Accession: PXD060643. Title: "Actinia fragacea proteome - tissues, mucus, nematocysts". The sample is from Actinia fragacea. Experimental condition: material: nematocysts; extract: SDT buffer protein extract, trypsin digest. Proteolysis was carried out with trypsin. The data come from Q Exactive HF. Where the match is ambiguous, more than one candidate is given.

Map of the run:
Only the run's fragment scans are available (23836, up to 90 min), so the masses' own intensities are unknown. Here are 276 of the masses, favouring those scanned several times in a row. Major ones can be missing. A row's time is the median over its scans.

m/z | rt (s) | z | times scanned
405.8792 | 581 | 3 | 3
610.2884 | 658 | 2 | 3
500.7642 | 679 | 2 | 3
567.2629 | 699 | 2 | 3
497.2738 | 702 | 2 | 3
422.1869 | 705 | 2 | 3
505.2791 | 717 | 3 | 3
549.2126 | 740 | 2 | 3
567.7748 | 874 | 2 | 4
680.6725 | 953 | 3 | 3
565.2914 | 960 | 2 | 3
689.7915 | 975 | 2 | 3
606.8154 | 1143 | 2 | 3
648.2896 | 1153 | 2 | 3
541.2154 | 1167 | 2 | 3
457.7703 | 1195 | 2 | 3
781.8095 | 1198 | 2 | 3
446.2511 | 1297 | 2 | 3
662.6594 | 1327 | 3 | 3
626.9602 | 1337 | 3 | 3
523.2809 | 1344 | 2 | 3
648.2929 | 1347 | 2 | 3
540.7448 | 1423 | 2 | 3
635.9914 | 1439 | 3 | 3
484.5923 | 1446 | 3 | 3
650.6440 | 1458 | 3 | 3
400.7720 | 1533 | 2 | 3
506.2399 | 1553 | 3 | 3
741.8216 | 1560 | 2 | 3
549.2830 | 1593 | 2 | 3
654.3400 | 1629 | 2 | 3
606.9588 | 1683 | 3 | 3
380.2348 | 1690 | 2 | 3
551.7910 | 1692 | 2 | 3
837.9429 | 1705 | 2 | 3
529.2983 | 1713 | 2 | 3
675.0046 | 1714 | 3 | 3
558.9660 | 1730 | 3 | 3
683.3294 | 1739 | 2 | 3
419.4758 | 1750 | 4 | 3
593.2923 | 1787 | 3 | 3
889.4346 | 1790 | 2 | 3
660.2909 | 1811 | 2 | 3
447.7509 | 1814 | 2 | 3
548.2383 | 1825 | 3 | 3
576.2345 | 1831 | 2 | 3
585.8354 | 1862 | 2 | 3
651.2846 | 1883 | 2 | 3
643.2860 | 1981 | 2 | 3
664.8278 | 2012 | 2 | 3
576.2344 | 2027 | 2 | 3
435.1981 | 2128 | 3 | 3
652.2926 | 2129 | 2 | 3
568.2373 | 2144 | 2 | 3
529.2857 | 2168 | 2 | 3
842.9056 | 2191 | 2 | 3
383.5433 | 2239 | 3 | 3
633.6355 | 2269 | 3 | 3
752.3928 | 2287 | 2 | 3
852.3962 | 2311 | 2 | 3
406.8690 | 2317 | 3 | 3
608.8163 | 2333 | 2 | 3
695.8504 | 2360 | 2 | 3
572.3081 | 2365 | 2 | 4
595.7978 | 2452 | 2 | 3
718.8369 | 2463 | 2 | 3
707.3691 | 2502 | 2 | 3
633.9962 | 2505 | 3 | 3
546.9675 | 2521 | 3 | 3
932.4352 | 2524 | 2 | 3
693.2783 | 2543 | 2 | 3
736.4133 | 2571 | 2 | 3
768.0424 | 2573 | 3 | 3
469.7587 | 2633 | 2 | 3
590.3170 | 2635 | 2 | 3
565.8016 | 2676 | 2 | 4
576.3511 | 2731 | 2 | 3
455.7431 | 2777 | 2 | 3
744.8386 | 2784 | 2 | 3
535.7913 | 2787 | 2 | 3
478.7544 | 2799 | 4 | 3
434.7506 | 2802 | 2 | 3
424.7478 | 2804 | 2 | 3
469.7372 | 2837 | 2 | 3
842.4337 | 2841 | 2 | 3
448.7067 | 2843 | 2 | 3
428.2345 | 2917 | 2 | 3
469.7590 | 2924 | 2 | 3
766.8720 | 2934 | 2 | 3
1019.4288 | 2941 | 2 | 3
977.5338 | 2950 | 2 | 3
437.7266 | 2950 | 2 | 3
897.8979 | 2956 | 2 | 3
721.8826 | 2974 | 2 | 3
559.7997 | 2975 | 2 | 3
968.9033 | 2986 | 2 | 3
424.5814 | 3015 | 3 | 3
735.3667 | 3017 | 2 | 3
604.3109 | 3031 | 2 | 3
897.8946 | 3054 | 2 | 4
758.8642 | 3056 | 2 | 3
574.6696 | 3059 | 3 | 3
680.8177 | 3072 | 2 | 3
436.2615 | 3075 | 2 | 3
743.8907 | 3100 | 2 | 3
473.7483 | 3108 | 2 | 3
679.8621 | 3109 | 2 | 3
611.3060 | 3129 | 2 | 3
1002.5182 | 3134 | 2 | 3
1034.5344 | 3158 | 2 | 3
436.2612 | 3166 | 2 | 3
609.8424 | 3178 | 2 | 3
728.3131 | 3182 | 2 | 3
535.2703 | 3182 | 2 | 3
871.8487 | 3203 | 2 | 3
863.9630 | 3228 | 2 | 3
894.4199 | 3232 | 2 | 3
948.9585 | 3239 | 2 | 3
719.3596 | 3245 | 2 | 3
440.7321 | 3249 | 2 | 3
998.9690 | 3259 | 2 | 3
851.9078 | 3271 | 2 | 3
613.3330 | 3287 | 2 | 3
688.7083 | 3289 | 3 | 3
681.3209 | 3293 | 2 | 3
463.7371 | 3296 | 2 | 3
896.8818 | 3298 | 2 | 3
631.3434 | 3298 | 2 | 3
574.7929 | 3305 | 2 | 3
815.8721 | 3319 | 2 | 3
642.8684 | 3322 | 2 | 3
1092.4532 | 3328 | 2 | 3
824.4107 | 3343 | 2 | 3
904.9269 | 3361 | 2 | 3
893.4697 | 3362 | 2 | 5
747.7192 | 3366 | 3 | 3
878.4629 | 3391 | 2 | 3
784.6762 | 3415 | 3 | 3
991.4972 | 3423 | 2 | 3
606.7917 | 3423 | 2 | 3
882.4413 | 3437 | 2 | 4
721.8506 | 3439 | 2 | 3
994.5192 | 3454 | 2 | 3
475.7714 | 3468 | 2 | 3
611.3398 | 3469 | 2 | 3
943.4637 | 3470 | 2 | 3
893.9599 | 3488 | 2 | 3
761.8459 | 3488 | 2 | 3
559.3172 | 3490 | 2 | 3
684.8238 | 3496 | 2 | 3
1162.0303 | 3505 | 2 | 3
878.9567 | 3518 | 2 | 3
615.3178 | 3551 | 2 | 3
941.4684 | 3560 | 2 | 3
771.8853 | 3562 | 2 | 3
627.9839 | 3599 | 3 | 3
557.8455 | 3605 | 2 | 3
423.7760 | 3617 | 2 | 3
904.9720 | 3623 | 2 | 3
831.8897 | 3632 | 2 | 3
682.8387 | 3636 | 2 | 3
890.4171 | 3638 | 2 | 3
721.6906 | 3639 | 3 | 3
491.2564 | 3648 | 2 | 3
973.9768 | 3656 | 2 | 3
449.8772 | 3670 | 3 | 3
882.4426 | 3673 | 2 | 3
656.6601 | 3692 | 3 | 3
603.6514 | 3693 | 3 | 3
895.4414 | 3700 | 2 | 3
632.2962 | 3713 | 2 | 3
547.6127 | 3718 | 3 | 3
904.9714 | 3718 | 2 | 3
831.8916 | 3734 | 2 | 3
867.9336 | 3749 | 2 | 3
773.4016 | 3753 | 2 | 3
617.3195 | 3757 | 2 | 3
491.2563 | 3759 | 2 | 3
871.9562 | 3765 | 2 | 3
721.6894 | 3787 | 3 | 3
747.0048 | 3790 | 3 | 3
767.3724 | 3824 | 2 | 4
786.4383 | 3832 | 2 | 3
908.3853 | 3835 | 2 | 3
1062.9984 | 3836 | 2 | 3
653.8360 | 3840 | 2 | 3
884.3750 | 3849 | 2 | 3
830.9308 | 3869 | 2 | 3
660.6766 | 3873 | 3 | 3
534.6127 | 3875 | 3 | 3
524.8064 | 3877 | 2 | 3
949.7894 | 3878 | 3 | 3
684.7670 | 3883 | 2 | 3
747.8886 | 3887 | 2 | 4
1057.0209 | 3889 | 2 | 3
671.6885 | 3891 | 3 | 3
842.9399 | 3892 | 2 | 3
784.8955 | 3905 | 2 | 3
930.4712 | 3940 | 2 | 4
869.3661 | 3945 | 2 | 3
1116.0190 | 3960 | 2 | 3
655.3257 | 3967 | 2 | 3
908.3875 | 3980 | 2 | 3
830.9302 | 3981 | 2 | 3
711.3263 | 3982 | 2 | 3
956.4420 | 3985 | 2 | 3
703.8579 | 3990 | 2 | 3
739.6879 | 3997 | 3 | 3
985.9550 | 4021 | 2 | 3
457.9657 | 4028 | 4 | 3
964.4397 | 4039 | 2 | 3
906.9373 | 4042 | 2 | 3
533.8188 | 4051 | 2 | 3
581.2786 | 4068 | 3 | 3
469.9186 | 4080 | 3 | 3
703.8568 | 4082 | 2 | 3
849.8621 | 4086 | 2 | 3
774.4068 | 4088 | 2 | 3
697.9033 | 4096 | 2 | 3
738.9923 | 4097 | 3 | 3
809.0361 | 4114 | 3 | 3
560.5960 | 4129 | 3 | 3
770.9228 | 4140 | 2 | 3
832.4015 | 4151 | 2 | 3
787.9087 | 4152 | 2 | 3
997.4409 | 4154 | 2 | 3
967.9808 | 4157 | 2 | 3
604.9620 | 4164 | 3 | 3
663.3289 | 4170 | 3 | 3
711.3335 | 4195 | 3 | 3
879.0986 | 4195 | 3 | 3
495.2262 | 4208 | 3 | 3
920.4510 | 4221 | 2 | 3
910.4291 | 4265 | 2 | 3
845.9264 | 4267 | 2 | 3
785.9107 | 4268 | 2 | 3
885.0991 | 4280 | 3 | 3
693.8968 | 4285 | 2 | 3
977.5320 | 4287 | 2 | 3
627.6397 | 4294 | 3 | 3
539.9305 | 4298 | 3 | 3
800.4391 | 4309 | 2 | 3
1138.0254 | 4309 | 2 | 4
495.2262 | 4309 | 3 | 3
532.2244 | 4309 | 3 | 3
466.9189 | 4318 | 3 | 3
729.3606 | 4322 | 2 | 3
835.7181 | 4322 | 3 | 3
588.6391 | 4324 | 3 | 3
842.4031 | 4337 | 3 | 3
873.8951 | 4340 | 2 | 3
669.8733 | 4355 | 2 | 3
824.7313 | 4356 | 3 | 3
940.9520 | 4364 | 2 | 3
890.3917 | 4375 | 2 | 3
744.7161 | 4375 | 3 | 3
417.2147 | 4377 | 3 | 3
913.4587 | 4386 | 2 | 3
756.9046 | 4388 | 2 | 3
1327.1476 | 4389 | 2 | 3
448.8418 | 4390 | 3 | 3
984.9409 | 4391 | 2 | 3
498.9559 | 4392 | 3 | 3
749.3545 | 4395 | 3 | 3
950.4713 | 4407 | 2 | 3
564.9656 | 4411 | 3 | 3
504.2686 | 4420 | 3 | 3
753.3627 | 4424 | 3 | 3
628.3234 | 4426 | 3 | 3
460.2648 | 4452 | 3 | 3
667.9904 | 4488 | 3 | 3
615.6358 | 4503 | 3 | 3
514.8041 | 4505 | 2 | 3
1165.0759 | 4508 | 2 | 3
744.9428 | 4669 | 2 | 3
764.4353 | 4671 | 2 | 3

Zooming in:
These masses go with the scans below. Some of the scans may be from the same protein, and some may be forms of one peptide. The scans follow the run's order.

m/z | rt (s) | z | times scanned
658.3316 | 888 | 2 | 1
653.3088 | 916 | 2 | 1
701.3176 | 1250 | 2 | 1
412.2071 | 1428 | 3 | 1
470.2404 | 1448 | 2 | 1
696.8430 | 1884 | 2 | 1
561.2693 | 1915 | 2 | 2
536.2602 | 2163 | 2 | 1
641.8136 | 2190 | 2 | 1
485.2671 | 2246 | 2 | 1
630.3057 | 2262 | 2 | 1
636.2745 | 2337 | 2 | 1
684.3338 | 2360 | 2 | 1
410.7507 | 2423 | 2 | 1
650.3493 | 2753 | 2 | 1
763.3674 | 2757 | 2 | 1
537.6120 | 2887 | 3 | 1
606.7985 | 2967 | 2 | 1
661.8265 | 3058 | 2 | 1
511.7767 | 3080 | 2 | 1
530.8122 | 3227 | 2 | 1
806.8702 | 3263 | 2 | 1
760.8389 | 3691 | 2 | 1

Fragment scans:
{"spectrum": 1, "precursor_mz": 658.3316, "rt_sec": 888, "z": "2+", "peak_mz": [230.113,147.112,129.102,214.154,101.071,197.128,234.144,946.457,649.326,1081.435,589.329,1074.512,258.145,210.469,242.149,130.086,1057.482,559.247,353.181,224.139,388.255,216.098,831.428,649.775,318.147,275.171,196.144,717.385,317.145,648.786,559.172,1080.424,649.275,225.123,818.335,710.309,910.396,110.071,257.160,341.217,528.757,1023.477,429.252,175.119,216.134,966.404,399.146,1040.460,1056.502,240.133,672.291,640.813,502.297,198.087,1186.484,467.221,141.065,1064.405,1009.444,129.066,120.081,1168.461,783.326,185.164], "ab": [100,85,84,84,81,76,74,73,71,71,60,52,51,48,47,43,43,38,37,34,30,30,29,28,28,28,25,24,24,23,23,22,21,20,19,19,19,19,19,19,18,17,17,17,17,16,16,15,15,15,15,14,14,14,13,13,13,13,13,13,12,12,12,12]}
Peak identities:
y_1	147.112
y_2	275.171
y_3	388.255
y_4	502.297
y_5	589.329
y_6	717.385
y_7	831.428
y_8	946.457
y_9	1074.512
b_2	242.149
y_1-H2O	129.102
y_1-NH3	130.086
y_2-H2O	257.160
y_2-NH3	258.145
y_9-H2O	1056.502
y_9-NH3	1057.482
y_9-H2O²⁺	528.757
b_2-H2O	224.139
b_2-NH3	225.123
b_3-NH3	353.181
b_4-H2O	467.221
b_6-NH3	710.309
b_8-H2O	910.396
b_9-H2O	1023.477
a_1	101.071
a_2	214.154
prec-H2O²⁺	649.326
QS-H2O internal	198.087
QS internal	216.098
Rank 1: QLQDNQSNLQK [high]

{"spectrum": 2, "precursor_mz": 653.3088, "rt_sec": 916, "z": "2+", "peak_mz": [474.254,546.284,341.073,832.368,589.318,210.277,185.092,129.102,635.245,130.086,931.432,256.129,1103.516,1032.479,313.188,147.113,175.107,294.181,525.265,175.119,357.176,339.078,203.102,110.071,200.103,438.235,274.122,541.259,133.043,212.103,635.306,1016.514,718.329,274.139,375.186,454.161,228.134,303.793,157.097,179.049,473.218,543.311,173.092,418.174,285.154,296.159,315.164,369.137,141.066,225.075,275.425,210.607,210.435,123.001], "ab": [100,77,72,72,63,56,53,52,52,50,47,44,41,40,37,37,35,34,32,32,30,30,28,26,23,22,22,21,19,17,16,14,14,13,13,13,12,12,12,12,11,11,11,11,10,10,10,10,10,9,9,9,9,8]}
Peak identities:
y_1	147.113
y_6	718.329
y_8	931.432
y_9	1032.479
y_10	1103.516
b_2	203.102
b_3	274.139
b_4	375.186
b_5	474.254
b_8	832.368
y_1-H2O	129.102
y_1-NH3	130.086
b_2-H2O	185.092
b_3-H2O	256.129
b_4-H2O	357.176
a_2	175.107
TA internal	173.092
TVN internal	315.164
Rank 1: TTATVNEDPTEK [fairly high]

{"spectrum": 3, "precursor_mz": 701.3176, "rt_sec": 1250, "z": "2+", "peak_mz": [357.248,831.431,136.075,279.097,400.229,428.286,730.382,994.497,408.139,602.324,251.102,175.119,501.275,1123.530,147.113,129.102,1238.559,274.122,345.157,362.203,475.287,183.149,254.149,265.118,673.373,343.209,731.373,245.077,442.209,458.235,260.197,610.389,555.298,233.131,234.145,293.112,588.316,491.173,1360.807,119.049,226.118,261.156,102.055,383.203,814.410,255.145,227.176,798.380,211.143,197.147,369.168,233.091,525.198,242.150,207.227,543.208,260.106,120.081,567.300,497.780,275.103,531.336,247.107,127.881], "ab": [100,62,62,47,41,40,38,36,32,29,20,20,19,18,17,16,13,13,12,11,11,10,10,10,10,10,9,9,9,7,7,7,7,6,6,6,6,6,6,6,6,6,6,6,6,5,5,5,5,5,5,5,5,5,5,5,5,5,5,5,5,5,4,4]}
Peak identities:
y_1	175.119
y_3	400.229
y_4	501.275
y_5	602.324
y_6	730.382
y_7	831.431
y_8	994.497
y_9	1123.530
y_10	1238.559
b_2	279.097
b_3	408.139
y_3-NH3	383.203
y_7-NH3	814.410
a_2	251.102
PQ internal	226.118
DE internal	245.077
YT-H2O internal	247.107
YT internal	265.118
EY-H2O internal	275.103
EY internal	293.112
imm. E	102.055
imm. Y	136.075
Rank 1: YDEYTQTTPQR [high]

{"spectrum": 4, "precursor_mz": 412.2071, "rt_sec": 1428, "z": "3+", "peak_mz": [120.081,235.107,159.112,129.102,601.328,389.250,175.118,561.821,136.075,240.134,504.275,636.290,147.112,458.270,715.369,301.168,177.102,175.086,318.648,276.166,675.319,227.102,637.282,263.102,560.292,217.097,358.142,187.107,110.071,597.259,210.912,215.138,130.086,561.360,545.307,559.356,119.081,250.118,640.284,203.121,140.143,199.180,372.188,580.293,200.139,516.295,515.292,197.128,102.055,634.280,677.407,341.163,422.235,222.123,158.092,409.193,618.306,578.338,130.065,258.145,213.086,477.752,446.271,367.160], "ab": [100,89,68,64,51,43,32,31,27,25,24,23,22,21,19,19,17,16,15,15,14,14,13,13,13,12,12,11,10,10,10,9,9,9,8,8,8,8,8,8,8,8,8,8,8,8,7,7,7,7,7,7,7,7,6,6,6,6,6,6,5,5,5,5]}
Peak identities:
y_1	175.118
y_2	276.166
y_3	389.250
y_4	504.275
y_5	601.328
y_5²⁺	301.168
y_6	715.369
y_7²⁺	422.235
y_9²⁺	560.292
b_2	263.102
b_5	634.280
y_1-NH3	158.092
y_8-H2O²⁺	477.752
a_2	235.107
LT-H2O internal	197.128
PD internal	213.086
LT internal	215.138
EK-H2O internal	240.134
EK internal	258.145
EKN internal	372.188
imm. E	102.055
imm. F	120.081
Rank 1: DFEKNPDLTR [high]

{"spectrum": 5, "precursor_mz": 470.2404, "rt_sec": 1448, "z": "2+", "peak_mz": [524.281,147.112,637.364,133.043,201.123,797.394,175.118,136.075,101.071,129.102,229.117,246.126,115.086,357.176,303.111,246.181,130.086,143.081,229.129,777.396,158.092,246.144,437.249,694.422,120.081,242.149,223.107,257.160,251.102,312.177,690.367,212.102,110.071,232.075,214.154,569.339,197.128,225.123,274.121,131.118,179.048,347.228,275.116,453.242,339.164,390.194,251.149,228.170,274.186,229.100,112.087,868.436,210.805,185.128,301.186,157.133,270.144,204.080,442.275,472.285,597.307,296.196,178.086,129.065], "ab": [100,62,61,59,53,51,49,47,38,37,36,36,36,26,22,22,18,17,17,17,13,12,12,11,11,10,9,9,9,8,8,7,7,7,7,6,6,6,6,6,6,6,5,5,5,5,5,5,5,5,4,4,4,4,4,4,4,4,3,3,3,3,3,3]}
Peak identities:
y_1	175.118
y_2	274.186
y_3	437.249
y_4	524.281
y_5	637.364
y_6	797.394
y_7	868.436
b_2	143.081
b_3	303.111
y_1-NH3	158.092
y_2-NH3	257.160
y_6-H2O²⁺	390.194
a_2	115.086
a_3	275.116
IS internal	201.123
AC(+57.02)-CO internal	204.080
SY-CO internal	223.107
AC(+57.02) internal	232.075
C(+57.02)I-CO internal	246.126
SY internal	251.102
C(+57.02)I internal	274.121
imm. R-NH3	112.087
imm. C(cam)	133.043
imm. Y	136.075
Rank 1: AAC(+57.02)ISYVR [high]

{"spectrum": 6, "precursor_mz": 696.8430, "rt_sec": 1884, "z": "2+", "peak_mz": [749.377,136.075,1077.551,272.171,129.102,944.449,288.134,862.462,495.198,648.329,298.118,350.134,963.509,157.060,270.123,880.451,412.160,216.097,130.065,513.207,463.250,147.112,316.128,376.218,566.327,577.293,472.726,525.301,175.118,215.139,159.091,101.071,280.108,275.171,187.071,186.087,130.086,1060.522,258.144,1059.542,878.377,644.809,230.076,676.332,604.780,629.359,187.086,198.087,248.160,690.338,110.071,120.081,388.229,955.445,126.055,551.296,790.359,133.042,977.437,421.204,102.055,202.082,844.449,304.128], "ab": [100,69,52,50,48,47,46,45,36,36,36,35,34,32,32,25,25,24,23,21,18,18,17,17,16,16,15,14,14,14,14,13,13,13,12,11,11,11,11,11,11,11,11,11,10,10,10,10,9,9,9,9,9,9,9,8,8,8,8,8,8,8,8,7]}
Peak identities:
y_1	147.112
y_2	275.171
y_3	376.218
y_4	463.250
y_5	577.293
y_6	648.329
y_7	749.377
y_8	862.462
y_9	963.509
y_10	1077.551
b_2	316.128
y_1-H2O	129.102
y_1-NH3	130.086
y_2-NH3	258.144
y_8-H2O	844.449
y_10-H2O	1059.542
y_10-NH3	1060.522
b_2-H2O	298.118
b_3-H2O	412.160
b_4-H2O	513.207
a_1	102.055
a_2	288.134
AN internal	186.087
NT-H2O internal	198.087
NS internal	202.082
TL internal	215.139
NT internal	216.097
imm. Q	101.071
imm. W	159.091
Rank 1: EWNTLTANSTQK [high]

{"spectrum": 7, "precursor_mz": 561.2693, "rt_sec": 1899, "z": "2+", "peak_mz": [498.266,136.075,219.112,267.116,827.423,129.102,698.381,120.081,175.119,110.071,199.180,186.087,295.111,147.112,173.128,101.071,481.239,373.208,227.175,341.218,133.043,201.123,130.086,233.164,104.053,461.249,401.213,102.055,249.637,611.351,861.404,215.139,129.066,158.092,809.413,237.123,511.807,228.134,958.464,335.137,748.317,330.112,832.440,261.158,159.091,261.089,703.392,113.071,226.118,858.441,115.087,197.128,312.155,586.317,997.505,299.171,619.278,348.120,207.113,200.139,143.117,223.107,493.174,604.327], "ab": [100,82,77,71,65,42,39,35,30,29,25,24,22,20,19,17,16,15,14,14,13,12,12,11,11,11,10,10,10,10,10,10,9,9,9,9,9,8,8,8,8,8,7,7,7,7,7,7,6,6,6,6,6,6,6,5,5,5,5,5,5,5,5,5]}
Peak identities: none made
Rank 1: no confident match

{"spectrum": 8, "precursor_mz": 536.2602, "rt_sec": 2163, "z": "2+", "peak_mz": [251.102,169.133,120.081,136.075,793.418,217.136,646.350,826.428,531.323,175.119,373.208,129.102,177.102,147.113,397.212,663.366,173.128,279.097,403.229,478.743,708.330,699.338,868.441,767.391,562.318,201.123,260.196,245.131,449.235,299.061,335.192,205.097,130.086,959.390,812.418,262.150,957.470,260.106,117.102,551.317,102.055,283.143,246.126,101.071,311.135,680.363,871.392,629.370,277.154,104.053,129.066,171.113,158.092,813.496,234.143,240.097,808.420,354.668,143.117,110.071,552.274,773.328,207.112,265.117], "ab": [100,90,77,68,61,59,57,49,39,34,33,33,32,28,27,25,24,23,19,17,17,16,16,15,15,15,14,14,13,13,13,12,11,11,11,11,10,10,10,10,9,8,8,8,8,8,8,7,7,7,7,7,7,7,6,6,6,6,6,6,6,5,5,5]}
Peak identities:
y_1	175.119
y_3	403.229
y_4	531.323
y_5	646.350
y_6	793.418
y_6²⁺	397.212
y_7²⁺	478.743
b_2	279.097
y_1-NH3	158.092
a_2	251.102
YF-CO internal	283.143
YF internal	311.135
imm. F	120.081
imm. Y	136.075
Rank 1: DYFDKLDR [high]

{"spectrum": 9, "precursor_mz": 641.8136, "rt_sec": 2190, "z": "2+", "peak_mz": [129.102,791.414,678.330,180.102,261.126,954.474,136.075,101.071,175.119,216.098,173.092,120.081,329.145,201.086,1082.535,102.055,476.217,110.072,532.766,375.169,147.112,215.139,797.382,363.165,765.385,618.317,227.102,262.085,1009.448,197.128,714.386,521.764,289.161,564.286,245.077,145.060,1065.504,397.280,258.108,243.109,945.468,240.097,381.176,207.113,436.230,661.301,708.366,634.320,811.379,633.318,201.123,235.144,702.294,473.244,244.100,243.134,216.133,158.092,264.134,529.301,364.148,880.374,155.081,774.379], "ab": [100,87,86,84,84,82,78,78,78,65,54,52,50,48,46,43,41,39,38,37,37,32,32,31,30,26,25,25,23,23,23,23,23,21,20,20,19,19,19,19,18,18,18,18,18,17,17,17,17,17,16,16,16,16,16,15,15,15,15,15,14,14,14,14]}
Peak identities:
y_1	175.119
y_2	289.161
y_3	436.230
y_4	564.286
y_5	678.330
y_6	791.414
y_7	954.474
y_8	1082.535
b_2	201.086
b_3	329.145
y_1-NH3	158.092
y_5-NH3	661.301
y_6-NH3	774.379
y_8-NH3	1065.504
a_2	173.092
imm. Q	101.071
imm. E	102.055
imm. F	120.081
imm. Y	136.075
Rank 1: AEQYLNQFNR [high]

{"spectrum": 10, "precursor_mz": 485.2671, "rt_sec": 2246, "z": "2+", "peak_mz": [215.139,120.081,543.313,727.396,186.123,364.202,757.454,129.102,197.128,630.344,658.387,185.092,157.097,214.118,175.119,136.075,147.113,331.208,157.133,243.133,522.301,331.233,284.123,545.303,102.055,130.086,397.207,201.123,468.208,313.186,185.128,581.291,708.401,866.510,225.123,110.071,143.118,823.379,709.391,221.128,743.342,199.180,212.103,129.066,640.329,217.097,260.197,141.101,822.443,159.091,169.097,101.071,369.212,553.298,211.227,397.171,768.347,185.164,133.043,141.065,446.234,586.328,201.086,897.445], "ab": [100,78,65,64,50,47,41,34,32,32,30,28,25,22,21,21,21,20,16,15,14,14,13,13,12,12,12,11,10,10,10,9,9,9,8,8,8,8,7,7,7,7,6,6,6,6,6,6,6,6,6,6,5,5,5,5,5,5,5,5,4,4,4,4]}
Peak identities:
y_1	147.113
y_2	260.197
y_3	331.233
y_5	543.313
y_6	630.344
y_7	727.396
y_7²⁺	364.202
b_2	243.133
y_1-H2O	129.102
y_1-NH3	130.086
y_7-H2O	709.391
b_2-H2O	225.123
a_1	102.055
a_2	215.139
PDA internal	284.123
PSPD internal	397.171
PDAL internal	397.207
PSPDA internal	468.208
PSPDAL internal	581.291
Rank 1: ELPSPDALK [high]
Probable second peptide in the scan: NVVLVDGVR (2+, m/z 485.79): y_1 175.119, b_2 214.118, b_3 313.186, y_3 331.208, y_4 446.234, y_5 545.303, y_6 658.387, y_7 757.454

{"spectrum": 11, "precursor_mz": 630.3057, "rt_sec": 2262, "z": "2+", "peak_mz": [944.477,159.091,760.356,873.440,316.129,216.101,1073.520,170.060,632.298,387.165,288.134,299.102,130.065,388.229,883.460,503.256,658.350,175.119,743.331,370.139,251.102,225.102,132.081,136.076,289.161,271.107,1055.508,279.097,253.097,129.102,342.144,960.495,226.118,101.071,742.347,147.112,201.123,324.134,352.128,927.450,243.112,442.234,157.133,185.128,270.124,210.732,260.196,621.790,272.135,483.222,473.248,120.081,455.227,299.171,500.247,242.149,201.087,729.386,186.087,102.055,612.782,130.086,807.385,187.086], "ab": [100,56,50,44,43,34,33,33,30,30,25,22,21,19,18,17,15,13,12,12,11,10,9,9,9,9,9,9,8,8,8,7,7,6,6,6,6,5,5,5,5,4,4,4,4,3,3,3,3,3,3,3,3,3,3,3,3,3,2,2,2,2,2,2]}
Peak identities: none made
Rank 1: unknown

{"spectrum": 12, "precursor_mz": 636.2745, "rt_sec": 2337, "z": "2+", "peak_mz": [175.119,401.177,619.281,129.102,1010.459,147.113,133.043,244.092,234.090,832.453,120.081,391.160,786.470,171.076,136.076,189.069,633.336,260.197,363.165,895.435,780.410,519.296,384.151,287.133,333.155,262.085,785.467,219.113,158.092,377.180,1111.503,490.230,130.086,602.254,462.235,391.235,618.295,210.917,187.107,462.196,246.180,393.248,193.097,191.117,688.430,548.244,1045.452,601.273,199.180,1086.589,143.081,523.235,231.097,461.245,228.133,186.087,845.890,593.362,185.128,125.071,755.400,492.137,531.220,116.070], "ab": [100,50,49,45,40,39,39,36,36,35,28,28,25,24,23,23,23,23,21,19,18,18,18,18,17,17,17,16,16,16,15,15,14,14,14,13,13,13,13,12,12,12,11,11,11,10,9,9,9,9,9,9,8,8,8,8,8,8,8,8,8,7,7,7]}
Peak identities:
y_1	147.113
y_2	260.197
y_3	391.235
y_5	519.296
y_6	633.336
y_7	780.410
y_8	895.435
y_9	1010.459
y_10	1111.503
b_2	262.085
b_4	492.137
y_1-H2O	129.102
y_1-NH3	130.086
a_1	133.043
a_2	234.090
imm. F	120.081
Rank 1: C(+57.02)TDDFNGAMLK [high]

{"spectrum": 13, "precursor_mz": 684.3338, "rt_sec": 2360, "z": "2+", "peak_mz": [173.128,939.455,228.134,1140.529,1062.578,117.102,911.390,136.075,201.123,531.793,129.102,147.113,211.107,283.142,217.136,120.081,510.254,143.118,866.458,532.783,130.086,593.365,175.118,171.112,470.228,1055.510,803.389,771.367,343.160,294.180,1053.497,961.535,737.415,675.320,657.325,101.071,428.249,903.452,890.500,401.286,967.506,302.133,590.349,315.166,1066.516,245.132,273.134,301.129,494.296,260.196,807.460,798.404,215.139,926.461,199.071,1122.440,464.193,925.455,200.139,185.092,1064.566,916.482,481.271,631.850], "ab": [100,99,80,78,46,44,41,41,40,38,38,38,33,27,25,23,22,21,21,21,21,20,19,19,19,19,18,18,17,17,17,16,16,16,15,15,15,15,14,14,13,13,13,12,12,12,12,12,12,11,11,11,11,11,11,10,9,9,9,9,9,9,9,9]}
Peak identities:
y_1	147.113
y_2	294.180
y_4	510.254
y_5	657.325
y_6	771.367
y_8	939.455
y_8²⁺	470.228
y_9	1053.497
y_10	1140.529
b_2	228.134
b_3	315.166
y_1-H2O	129.102
y_1-NH3	130.086
b_2-NH3	211.107
a_2	200.139
prec-H2O²⁺	675.320
NPA internal	283.142
imm. Q	101.071
imm. F	120.081
Rank 1: VQSNPANFSEFK [high]

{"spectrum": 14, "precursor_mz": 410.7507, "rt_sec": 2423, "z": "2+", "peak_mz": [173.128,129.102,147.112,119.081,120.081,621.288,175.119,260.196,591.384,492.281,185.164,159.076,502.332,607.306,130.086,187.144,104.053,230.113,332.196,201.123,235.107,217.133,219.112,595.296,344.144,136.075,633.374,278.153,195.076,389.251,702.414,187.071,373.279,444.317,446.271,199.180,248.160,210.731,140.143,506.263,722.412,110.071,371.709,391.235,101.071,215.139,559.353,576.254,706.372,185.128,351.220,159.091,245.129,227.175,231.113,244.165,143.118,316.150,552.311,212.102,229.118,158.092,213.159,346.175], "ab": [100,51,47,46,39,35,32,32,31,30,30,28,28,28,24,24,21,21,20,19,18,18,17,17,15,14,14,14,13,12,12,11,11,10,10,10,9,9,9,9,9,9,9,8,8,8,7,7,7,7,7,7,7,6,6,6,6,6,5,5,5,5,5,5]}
Peak identities:
y_1	147.112
y_2	260.196
y_3	373.279
y_4	444.317
y_5	591.384
b_2	230.113
y_1-H2O	129.102
y_1-NH3	130.086
y_6-NH3	702.414
b_2-H2O	212.102
FAI internal	332.196
imm. Q	101.071
imm. F	120.081
Rank 1: TQFAILK [high]

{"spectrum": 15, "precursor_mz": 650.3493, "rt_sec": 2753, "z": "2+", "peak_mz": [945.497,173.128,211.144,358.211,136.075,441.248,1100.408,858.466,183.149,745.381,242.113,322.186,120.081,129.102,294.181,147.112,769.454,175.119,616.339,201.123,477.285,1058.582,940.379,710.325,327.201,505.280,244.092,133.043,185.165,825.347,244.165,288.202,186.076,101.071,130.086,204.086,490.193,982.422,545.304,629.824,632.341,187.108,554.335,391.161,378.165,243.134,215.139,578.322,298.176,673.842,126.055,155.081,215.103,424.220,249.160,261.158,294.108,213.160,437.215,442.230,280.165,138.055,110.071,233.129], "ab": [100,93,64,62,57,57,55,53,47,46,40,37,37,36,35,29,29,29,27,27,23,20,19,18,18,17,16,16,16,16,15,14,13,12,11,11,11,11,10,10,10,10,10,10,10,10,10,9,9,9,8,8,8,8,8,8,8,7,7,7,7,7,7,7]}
Peak identities:
y_1	175.119
y_2	288.202
y_4	545.304
y_5	616.339
y_6	745.381
y_7	858.466
y_8	945.497
y_9	1058.582
y_10²⁺	578.322
b_3	242.113
b_5	442.230
b_5-H2O	424.220
PLS-H2O internal	280.165
PLS internal	298.176
imm. Q	101.071
Rank 1: SGPLSLEAQEIR [high]

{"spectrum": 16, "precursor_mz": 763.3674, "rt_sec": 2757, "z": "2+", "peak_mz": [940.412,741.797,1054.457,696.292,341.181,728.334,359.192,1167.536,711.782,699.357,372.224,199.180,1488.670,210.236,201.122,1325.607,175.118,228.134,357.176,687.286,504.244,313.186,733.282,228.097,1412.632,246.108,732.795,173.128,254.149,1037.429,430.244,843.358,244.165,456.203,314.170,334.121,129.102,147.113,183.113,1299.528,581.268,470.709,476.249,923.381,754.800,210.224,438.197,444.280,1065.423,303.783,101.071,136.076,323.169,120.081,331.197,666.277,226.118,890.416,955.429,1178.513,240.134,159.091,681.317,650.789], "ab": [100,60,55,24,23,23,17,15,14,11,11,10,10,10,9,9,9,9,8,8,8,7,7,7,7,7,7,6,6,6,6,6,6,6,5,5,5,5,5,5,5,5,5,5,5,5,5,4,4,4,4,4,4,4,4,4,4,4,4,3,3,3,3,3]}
Peak identities:
y_1	175.118
y_4	581.268
y_5	728.334
y_6	843.358
y_7	940.412
y_7²⁺	470.709
y_8	1054.457
y_9	1167.536
y_11	1325.607
y_12	1412.632
b_2	201.122
b_4	359.192
y_7-NH3	923.381
y_8-NH3	1037.429
b_2-H2O	183.113
b_3-H2O	240.134
b_4-H2O	341.181
a_2	173.128
a_4	331.197
SGT-H2O internal	228.097
IN internal	228.134
SGT internal	246.108
imm. F	120.081
imm. Y	136.076
Rank 1: ISGTINPDFNYER [high]

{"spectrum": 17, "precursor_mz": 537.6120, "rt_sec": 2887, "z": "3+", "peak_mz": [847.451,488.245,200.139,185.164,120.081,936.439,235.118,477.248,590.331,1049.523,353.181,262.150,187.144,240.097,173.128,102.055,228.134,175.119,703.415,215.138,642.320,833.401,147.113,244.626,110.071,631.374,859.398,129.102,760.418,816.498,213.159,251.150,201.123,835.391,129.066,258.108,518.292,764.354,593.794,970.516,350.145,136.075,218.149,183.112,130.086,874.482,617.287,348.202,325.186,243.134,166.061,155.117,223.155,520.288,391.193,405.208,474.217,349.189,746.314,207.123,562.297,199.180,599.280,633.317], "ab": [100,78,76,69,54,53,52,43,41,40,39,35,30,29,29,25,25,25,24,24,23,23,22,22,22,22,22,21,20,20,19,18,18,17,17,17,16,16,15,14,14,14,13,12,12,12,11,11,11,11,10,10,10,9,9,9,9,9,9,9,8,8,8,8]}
Peak identities:
y_1	175.119
y_2	262.150
y_3	391.193
y_4	488.245
y_4²⁺	244.626
y_5	617.287
y_6	764.354
y_7	835.391
y_8	936.439
y_9	1049.523
y_10²⁺	593.794
y_11²⁺	642.320
b_2	213.159
b_5	562.297
y_5-H2O	599.280
y_11-H2O²⁺	633.317
a_2	185.164
LT-CO internal	187.144
PH-CO internal	207.123
LT internal	215.138
HL-CO internal	223.155
PH internal	235.118
HL internal	251.150
PHL internal	348.202
DPH internal	350.145
PHLTA internal	520.288
imm. E	102.055
imm. H	110.071
imm. F	120.081
Rank 1: LVDPHLTAFEPESR [high]
Probable second peptide in the scan: EQLLIGAMAK (2+, m/z 537.31): y_1 147.113, y_2 218.149, b_2 258.108, y_3 349.189, y_5 477.248, y_6 590.331, y_7 703.415, y_8 816.498

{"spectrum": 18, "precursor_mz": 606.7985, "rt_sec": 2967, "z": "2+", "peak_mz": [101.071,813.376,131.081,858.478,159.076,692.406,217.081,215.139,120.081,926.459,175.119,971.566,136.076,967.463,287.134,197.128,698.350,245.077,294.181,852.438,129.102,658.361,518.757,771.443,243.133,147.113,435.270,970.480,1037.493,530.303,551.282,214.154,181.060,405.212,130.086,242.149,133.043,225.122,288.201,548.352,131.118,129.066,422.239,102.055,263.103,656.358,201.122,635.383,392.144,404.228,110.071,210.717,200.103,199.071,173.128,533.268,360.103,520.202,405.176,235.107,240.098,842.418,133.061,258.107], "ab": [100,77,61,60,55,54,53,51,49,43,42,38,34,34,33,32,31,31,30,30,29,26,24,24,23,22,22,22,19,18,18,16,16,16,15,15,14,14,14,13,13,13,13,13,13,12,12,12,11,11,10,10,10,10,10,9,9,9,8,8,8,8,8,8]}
Peak identities:
y_1	147.113
y_2	294.181
y_3	422.239
y_4	551.282
y_5	698.350
y_6	813.376
y_7	926.459
b_2	159.076
b_3	287.134
y_1-H2O	129.102
y_1-NH3	130.086
y_3-H2O	404.228
y_3-NH3	405.212
y_4-H2O	533.268
y_8-NH3	1037.493
y_8-H2O²⁺	518.757
a_2	131.081
DFE internal	392.144
FEQ internal	405.176
DFEQ internal	520.202
imm. Q	101.071
imm. E	102.055
imm. F	120.081
Rank 1: SAQIDFEQFK [high]
Probable second peptide in the scan: EILSLQNQLR (2+, m/z 607.35): y_1 175.119, b_2 243.133, y_2 288.201, y_4 530.303, y_5 658.361, y_6 771.443, y_7 858.478, y_8 971.566

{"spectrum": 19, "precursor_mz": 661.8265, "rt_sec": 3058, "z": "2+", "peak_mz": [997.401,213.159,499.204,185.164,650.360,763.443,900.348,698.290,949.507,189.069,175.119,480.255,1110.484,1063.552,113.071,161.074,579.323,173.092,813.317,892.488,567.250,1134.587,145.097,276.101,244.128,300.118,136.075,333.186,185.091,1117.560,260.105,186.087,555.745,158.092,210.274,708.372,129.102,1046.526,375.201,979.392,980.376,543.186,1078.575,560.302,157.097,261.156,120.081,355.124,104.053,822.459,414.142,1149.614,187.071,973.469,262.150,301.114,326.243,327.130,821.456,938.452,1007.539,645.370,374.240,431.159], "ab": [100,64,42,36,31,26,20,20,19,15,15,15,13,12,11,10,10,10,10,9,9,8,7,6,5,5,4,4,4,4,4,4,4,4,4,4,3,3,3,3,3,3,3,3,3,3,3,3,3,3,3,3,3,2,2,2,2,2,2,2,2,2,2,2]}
Peak identities:
y_1	175.119
y_2	262.150
y_3	333.186
y_4	480.255
y_5	579.323
y_6	650.360
y_7	763.443
y_8	892.488
y_9	949.507
y_10	1063.552
y_11	1134.587
b_2	189.069
b_3	260.105
y_1-NH3	158.092
y_10-NH3	1046.526
y_11-NH3	1117.560
b_5-NH3	414.142
b_6-NH3	543.186
a_2	161.074
NGE internal	301.114
imm. M	104.053
imm. F	120.081
Rank 1: GMANGEIAVFASR [fairly high]

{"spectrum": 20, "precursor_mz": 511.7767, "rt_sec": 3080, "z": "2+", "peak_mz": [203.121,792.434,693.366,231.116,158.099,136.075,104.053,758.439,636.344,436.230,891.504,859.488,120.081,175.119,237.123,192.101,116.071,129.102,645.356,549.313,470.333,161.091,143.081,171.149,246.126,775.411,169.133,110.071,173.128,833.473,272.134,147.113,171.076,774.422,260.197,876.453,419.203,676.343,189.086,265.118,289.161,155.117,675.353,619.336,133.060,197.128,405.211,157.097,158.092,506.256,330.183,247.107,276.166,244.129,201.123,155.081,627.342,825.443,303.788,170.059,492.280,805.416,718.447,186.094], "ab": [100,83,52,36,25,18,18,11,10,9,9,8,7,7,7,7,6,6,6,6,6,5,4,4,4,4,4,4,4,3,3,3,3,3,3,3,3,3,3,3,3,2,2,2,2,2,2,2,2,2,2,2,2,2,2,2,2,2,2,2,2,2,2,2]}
Peak identities:
y_1	175.119
y_2	289.161
y_3	436.230
y_4	549.313
y_5	636.344
y_6	693.366
y_7	792.434
y_8	891.504
b_2	231.116
b_3	330.183
y_1-NH3	158.092
y_2-NH3	272.134
y_3-NH3	419.203
y_6-H2O	675.353
y_6-NH3	676.343
y_7-H2O	774.422
y_7-NH3	775.411
a_2	203.121
VG-CO internal	129.102
VG internal	157.097
SL-CO internal	173.128
SL internal	201.123
VGS internal	244.129
GSLF internal	405.211
imm. M	104.053
imm. F	120.081
Rank 1: MVVGSLFNR [high]

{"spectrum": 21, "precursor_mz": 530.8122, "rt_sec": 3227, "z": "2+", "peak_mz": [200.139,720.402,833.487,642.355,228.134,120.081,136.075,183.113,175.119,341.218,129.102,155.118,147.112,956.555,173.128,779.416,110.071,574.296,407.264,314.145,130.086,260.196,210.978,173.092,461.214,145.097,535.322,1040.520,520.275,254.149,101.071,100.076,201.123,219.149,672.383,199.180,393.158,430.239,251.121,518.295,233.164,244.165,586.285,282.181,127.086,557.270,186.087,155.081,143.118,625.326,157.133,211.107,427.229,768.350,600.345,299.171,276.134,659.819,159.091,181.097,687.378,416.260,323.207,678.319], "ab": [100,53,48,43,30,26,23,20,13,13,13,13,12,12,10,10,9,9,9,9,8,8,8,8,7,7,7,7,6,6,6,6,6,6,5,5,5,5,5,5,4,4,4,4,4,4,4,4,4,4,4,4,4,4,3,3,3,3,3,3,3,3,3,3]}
Peak identities:
y_1	147.112
y_2	260.196
y_3	407.264
y_4	535.322
y_6	720.402
y_7	833.487
b_2	228.134
b_3	341.218
y_1-H2O	129.102
y_1-NH3	130.086
y_4-NH3	518.295
b_2-NH3	211.107
b_3-H2O	323.207
a_2	200.139
GQ internal	186.087
QF internal	276.134
LGQ internal	299.171
GQQ internal	314.145
LGQQ internal	427.229
GQQF internal	461.214
imm. Q	101.071
imm. F	120.081
Rank 1: NLLGQQFLK [high]

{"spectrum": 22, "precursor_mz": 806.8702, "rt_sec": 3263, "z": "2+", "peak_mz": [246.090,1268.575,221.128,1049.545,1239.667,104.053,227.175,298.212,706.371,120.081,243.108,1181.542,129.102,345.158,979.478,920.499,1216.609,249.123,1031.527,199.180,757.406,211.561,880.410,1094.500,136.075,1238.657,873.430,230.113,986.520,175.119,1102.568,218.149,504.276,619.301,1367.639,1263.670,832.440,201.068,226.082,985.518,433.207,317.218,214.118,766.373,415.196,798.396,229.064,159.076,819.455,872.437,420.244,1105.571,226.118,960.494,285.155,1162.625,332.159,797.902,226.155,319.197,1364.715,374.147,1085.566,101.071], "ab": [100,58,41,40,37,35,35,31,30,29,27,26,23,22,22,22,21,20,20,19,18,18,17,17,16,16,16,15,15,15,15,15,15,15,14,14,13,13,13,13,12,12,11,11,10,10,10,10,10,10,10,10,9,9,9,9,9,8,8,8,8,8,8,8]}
Peak identities:
y_1	175.119
y_4	504.276
y_5	619.301
y_6	766.373
y_7	880.410
y_8	979.478
y_9	1094.500
y_10	1181.542
y_11	1268.575
y_12	1367.639
b_2	246.090
b_3	345.158
b_2-NH3	229.064
imm. M	104.053
imm. F	120.081
Rank 1: MNVSSDVNFDELSR [high]

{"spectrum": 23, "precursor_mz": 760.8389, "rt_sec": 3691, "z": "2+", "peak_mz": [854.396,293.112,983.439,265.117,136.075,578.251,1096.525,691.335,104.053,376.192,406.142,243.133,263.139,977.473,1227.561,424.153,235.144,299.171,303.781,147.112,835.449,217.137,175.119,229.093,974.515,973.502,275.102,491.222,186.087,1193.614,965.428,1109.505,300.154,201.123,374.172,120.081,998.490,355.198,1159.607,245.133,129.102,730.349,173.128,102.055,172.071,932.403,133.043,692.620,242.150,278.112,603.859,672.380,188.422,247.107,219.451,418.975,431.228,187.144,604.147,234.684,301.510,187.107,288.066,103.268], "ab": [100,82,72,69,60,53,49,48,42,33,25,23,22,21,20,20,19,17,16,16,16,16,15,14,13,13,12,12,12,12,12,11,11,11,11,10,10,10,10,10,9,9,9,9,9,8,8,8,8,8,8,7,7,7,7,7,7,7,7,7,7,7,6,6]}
Peak identities:
y_1	175.119
y_3	376.192
y_4	491.222
y_5	578.251
y_6	691.335
y_7	854.396
y_8	983.439
y_9	1096.525
y_10	1227.561
b_2	293.112
b_3	424.153
y_8-H2O	965.428
b_2-H2O	275.102
b_3-H2O	406.142
a_1	102.055
a_2	265.117
LS-CO internal	173.128
LS internal	201.123
ML-CO internal	217.137
LE internal	243.133
ML internal	245.133
MLE internal	374.172
imm. M	104.053
imm. Y	136.075
Rank 1: EYMLEYLSDNSR picked at isotope +1 [high]

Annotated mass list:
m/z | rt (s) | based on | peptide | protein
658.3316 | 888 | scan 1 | QLQDNQSNLQK | Phosphoinositide phospholipase C (A0A6P8HYY3)
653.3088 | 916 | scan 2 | TTATVNEDPTEK | Kinesin-like protein 6 (A0A6P8H8L1)
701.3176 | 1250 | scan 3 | YDEYTQTTPQR | Dolichyl-diphosphooligosaccharide--protein glycosyltransferase subunit DAD1 (A0A6P8IYC7)
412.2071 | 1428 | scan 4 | DFEKNPDLTR | Phosphoinositide phospholipase C (A0A6P8HYY3)
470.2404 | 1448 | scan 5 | AAC(+57.02)ISYVR | calcium/calmodulin-dependent protein kinase (A0A6P8HM00)
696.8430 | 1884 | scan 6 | EWNTLTANSTQK | Phosphoinositide phospholipase C (A0A6P8HYY3)
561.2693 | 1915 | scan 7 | unassigned | -
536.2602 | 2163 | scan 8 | DYFDKLDR | Testin-like isoform X1 (A0A6P8IH80)
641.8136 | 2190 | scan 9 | AEQYLNQFNR | Phosphoinositide phospholipase C (A0A6P8HYY3)
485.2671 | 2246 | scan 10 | ELPSPDALK | Phosphoinositide phospholipase C (A0A6P8HYY3)
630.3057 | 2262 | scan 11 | unassigned | -
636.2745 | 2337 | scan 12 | C(+57.02)TDDFNGAMLK | 26S proteasome regulatory subunit 6A-B (A0A6P8IK18)
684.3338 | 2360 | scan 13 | VQSNPANFSEFK | Dolichyl-diphosphooligosaccharide--protein glycosyltransferase subunit DAD1 (A0A6P8IYC7)
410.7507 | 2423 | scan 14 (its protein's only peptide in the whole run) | TQFAILK | Transducin beta-like protein 2 isoform X1 (A0A6P8HL63) (rests on one peptide)
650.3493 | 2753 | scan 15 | SGPLSLEAQEIR | Phosphoinositide phospholipase C (A0A6P8HYY3)
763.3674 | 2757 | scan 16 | ISGTINPDFNYER | Kinesin-like protein 6 (A0A6P8H8L1)
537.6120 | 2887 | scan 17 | LVDPHLTAFEPESR | calcium/calmodulin-dependent protein kinase (A0A6P8HM00)
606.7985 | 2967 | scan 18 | SAQIDFEQFK | Phosphoinositide phospholipase C (A0A6P8HYY3)
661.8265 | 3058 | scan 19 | GMANGEIAVFASR | Testin-like isoform X1 (A0A6P8IH80)
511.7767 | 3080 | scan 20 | MVVGSLFNR | Testin-like isoform X1 (A0A6P8IH80)
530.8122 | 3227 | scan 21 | NLLGQQFLK | Testin-like isoform X1 (A0A6P8IH80)
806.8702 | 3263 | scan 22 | MNVSSDVNFDELSR | 26S proteasome regulatory subunit 6A-B (A0A6P8IK18)
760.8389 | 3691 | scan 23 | EYMLEYLSDNSR picked at isotope +1 | Phosphoinositide phospholipase C (A0A6P8HYY3)

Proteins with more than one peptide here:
- Scans 1, 4, 6, 9, 10, 15, 18 and 23: 8 peptides of Phosphoinositide phospholipase C (LOC116296605, A0A6P8HYY3, Actinia tenebrosa). These scans cover residues 98-107, 168-179, 213-222, 274-285, 445-453, 564-573, 1248-1259 and 1272-1282 of its 1298 residues.
- Scans 2 and 16: 2 peptides of Kinesin-like protein 6 (LOC116289097, A0A6P8H8L1, Actinia tenebrosa). These scans cover residues 358-369 and 818-830 of its 976 residues.
- Scans 3 and 13: 2 peptides of Dolichyl-diphosphooligosaccharide--protein glycosyltransferase subunit DAD1 (LOC116306557, A0A6P8IYC7, Actinia tenebrosa). These scans cover residues 15-25 and 77-88 of its 115 residues.
- Scans 5 and 17: 2 peptides of calcium/calmodulin-dependent protein kinase (LOC116292797, A0A6P8HM00, Actinia tenebrosa). These scans cover residues 371-384 and 423-430 of its 471 residues.
- Scans 8, 19, 20 and 21: 4 peptides of Testin-like isoform X1 (LOC116301239, A0A6P8IH80, Actinia tenebrosa). These scans cover residues 75-83, 92-99, 211-223 and 366-374 of its 393 residues.
- Scans 12 and 22: 2 peptides of 26S proteasome regulatory subunit 6A-B (LOC116301802, A0A6P8IK18, Actinia tenebrosa). These scans cover residues 362-386 of its 428 residues.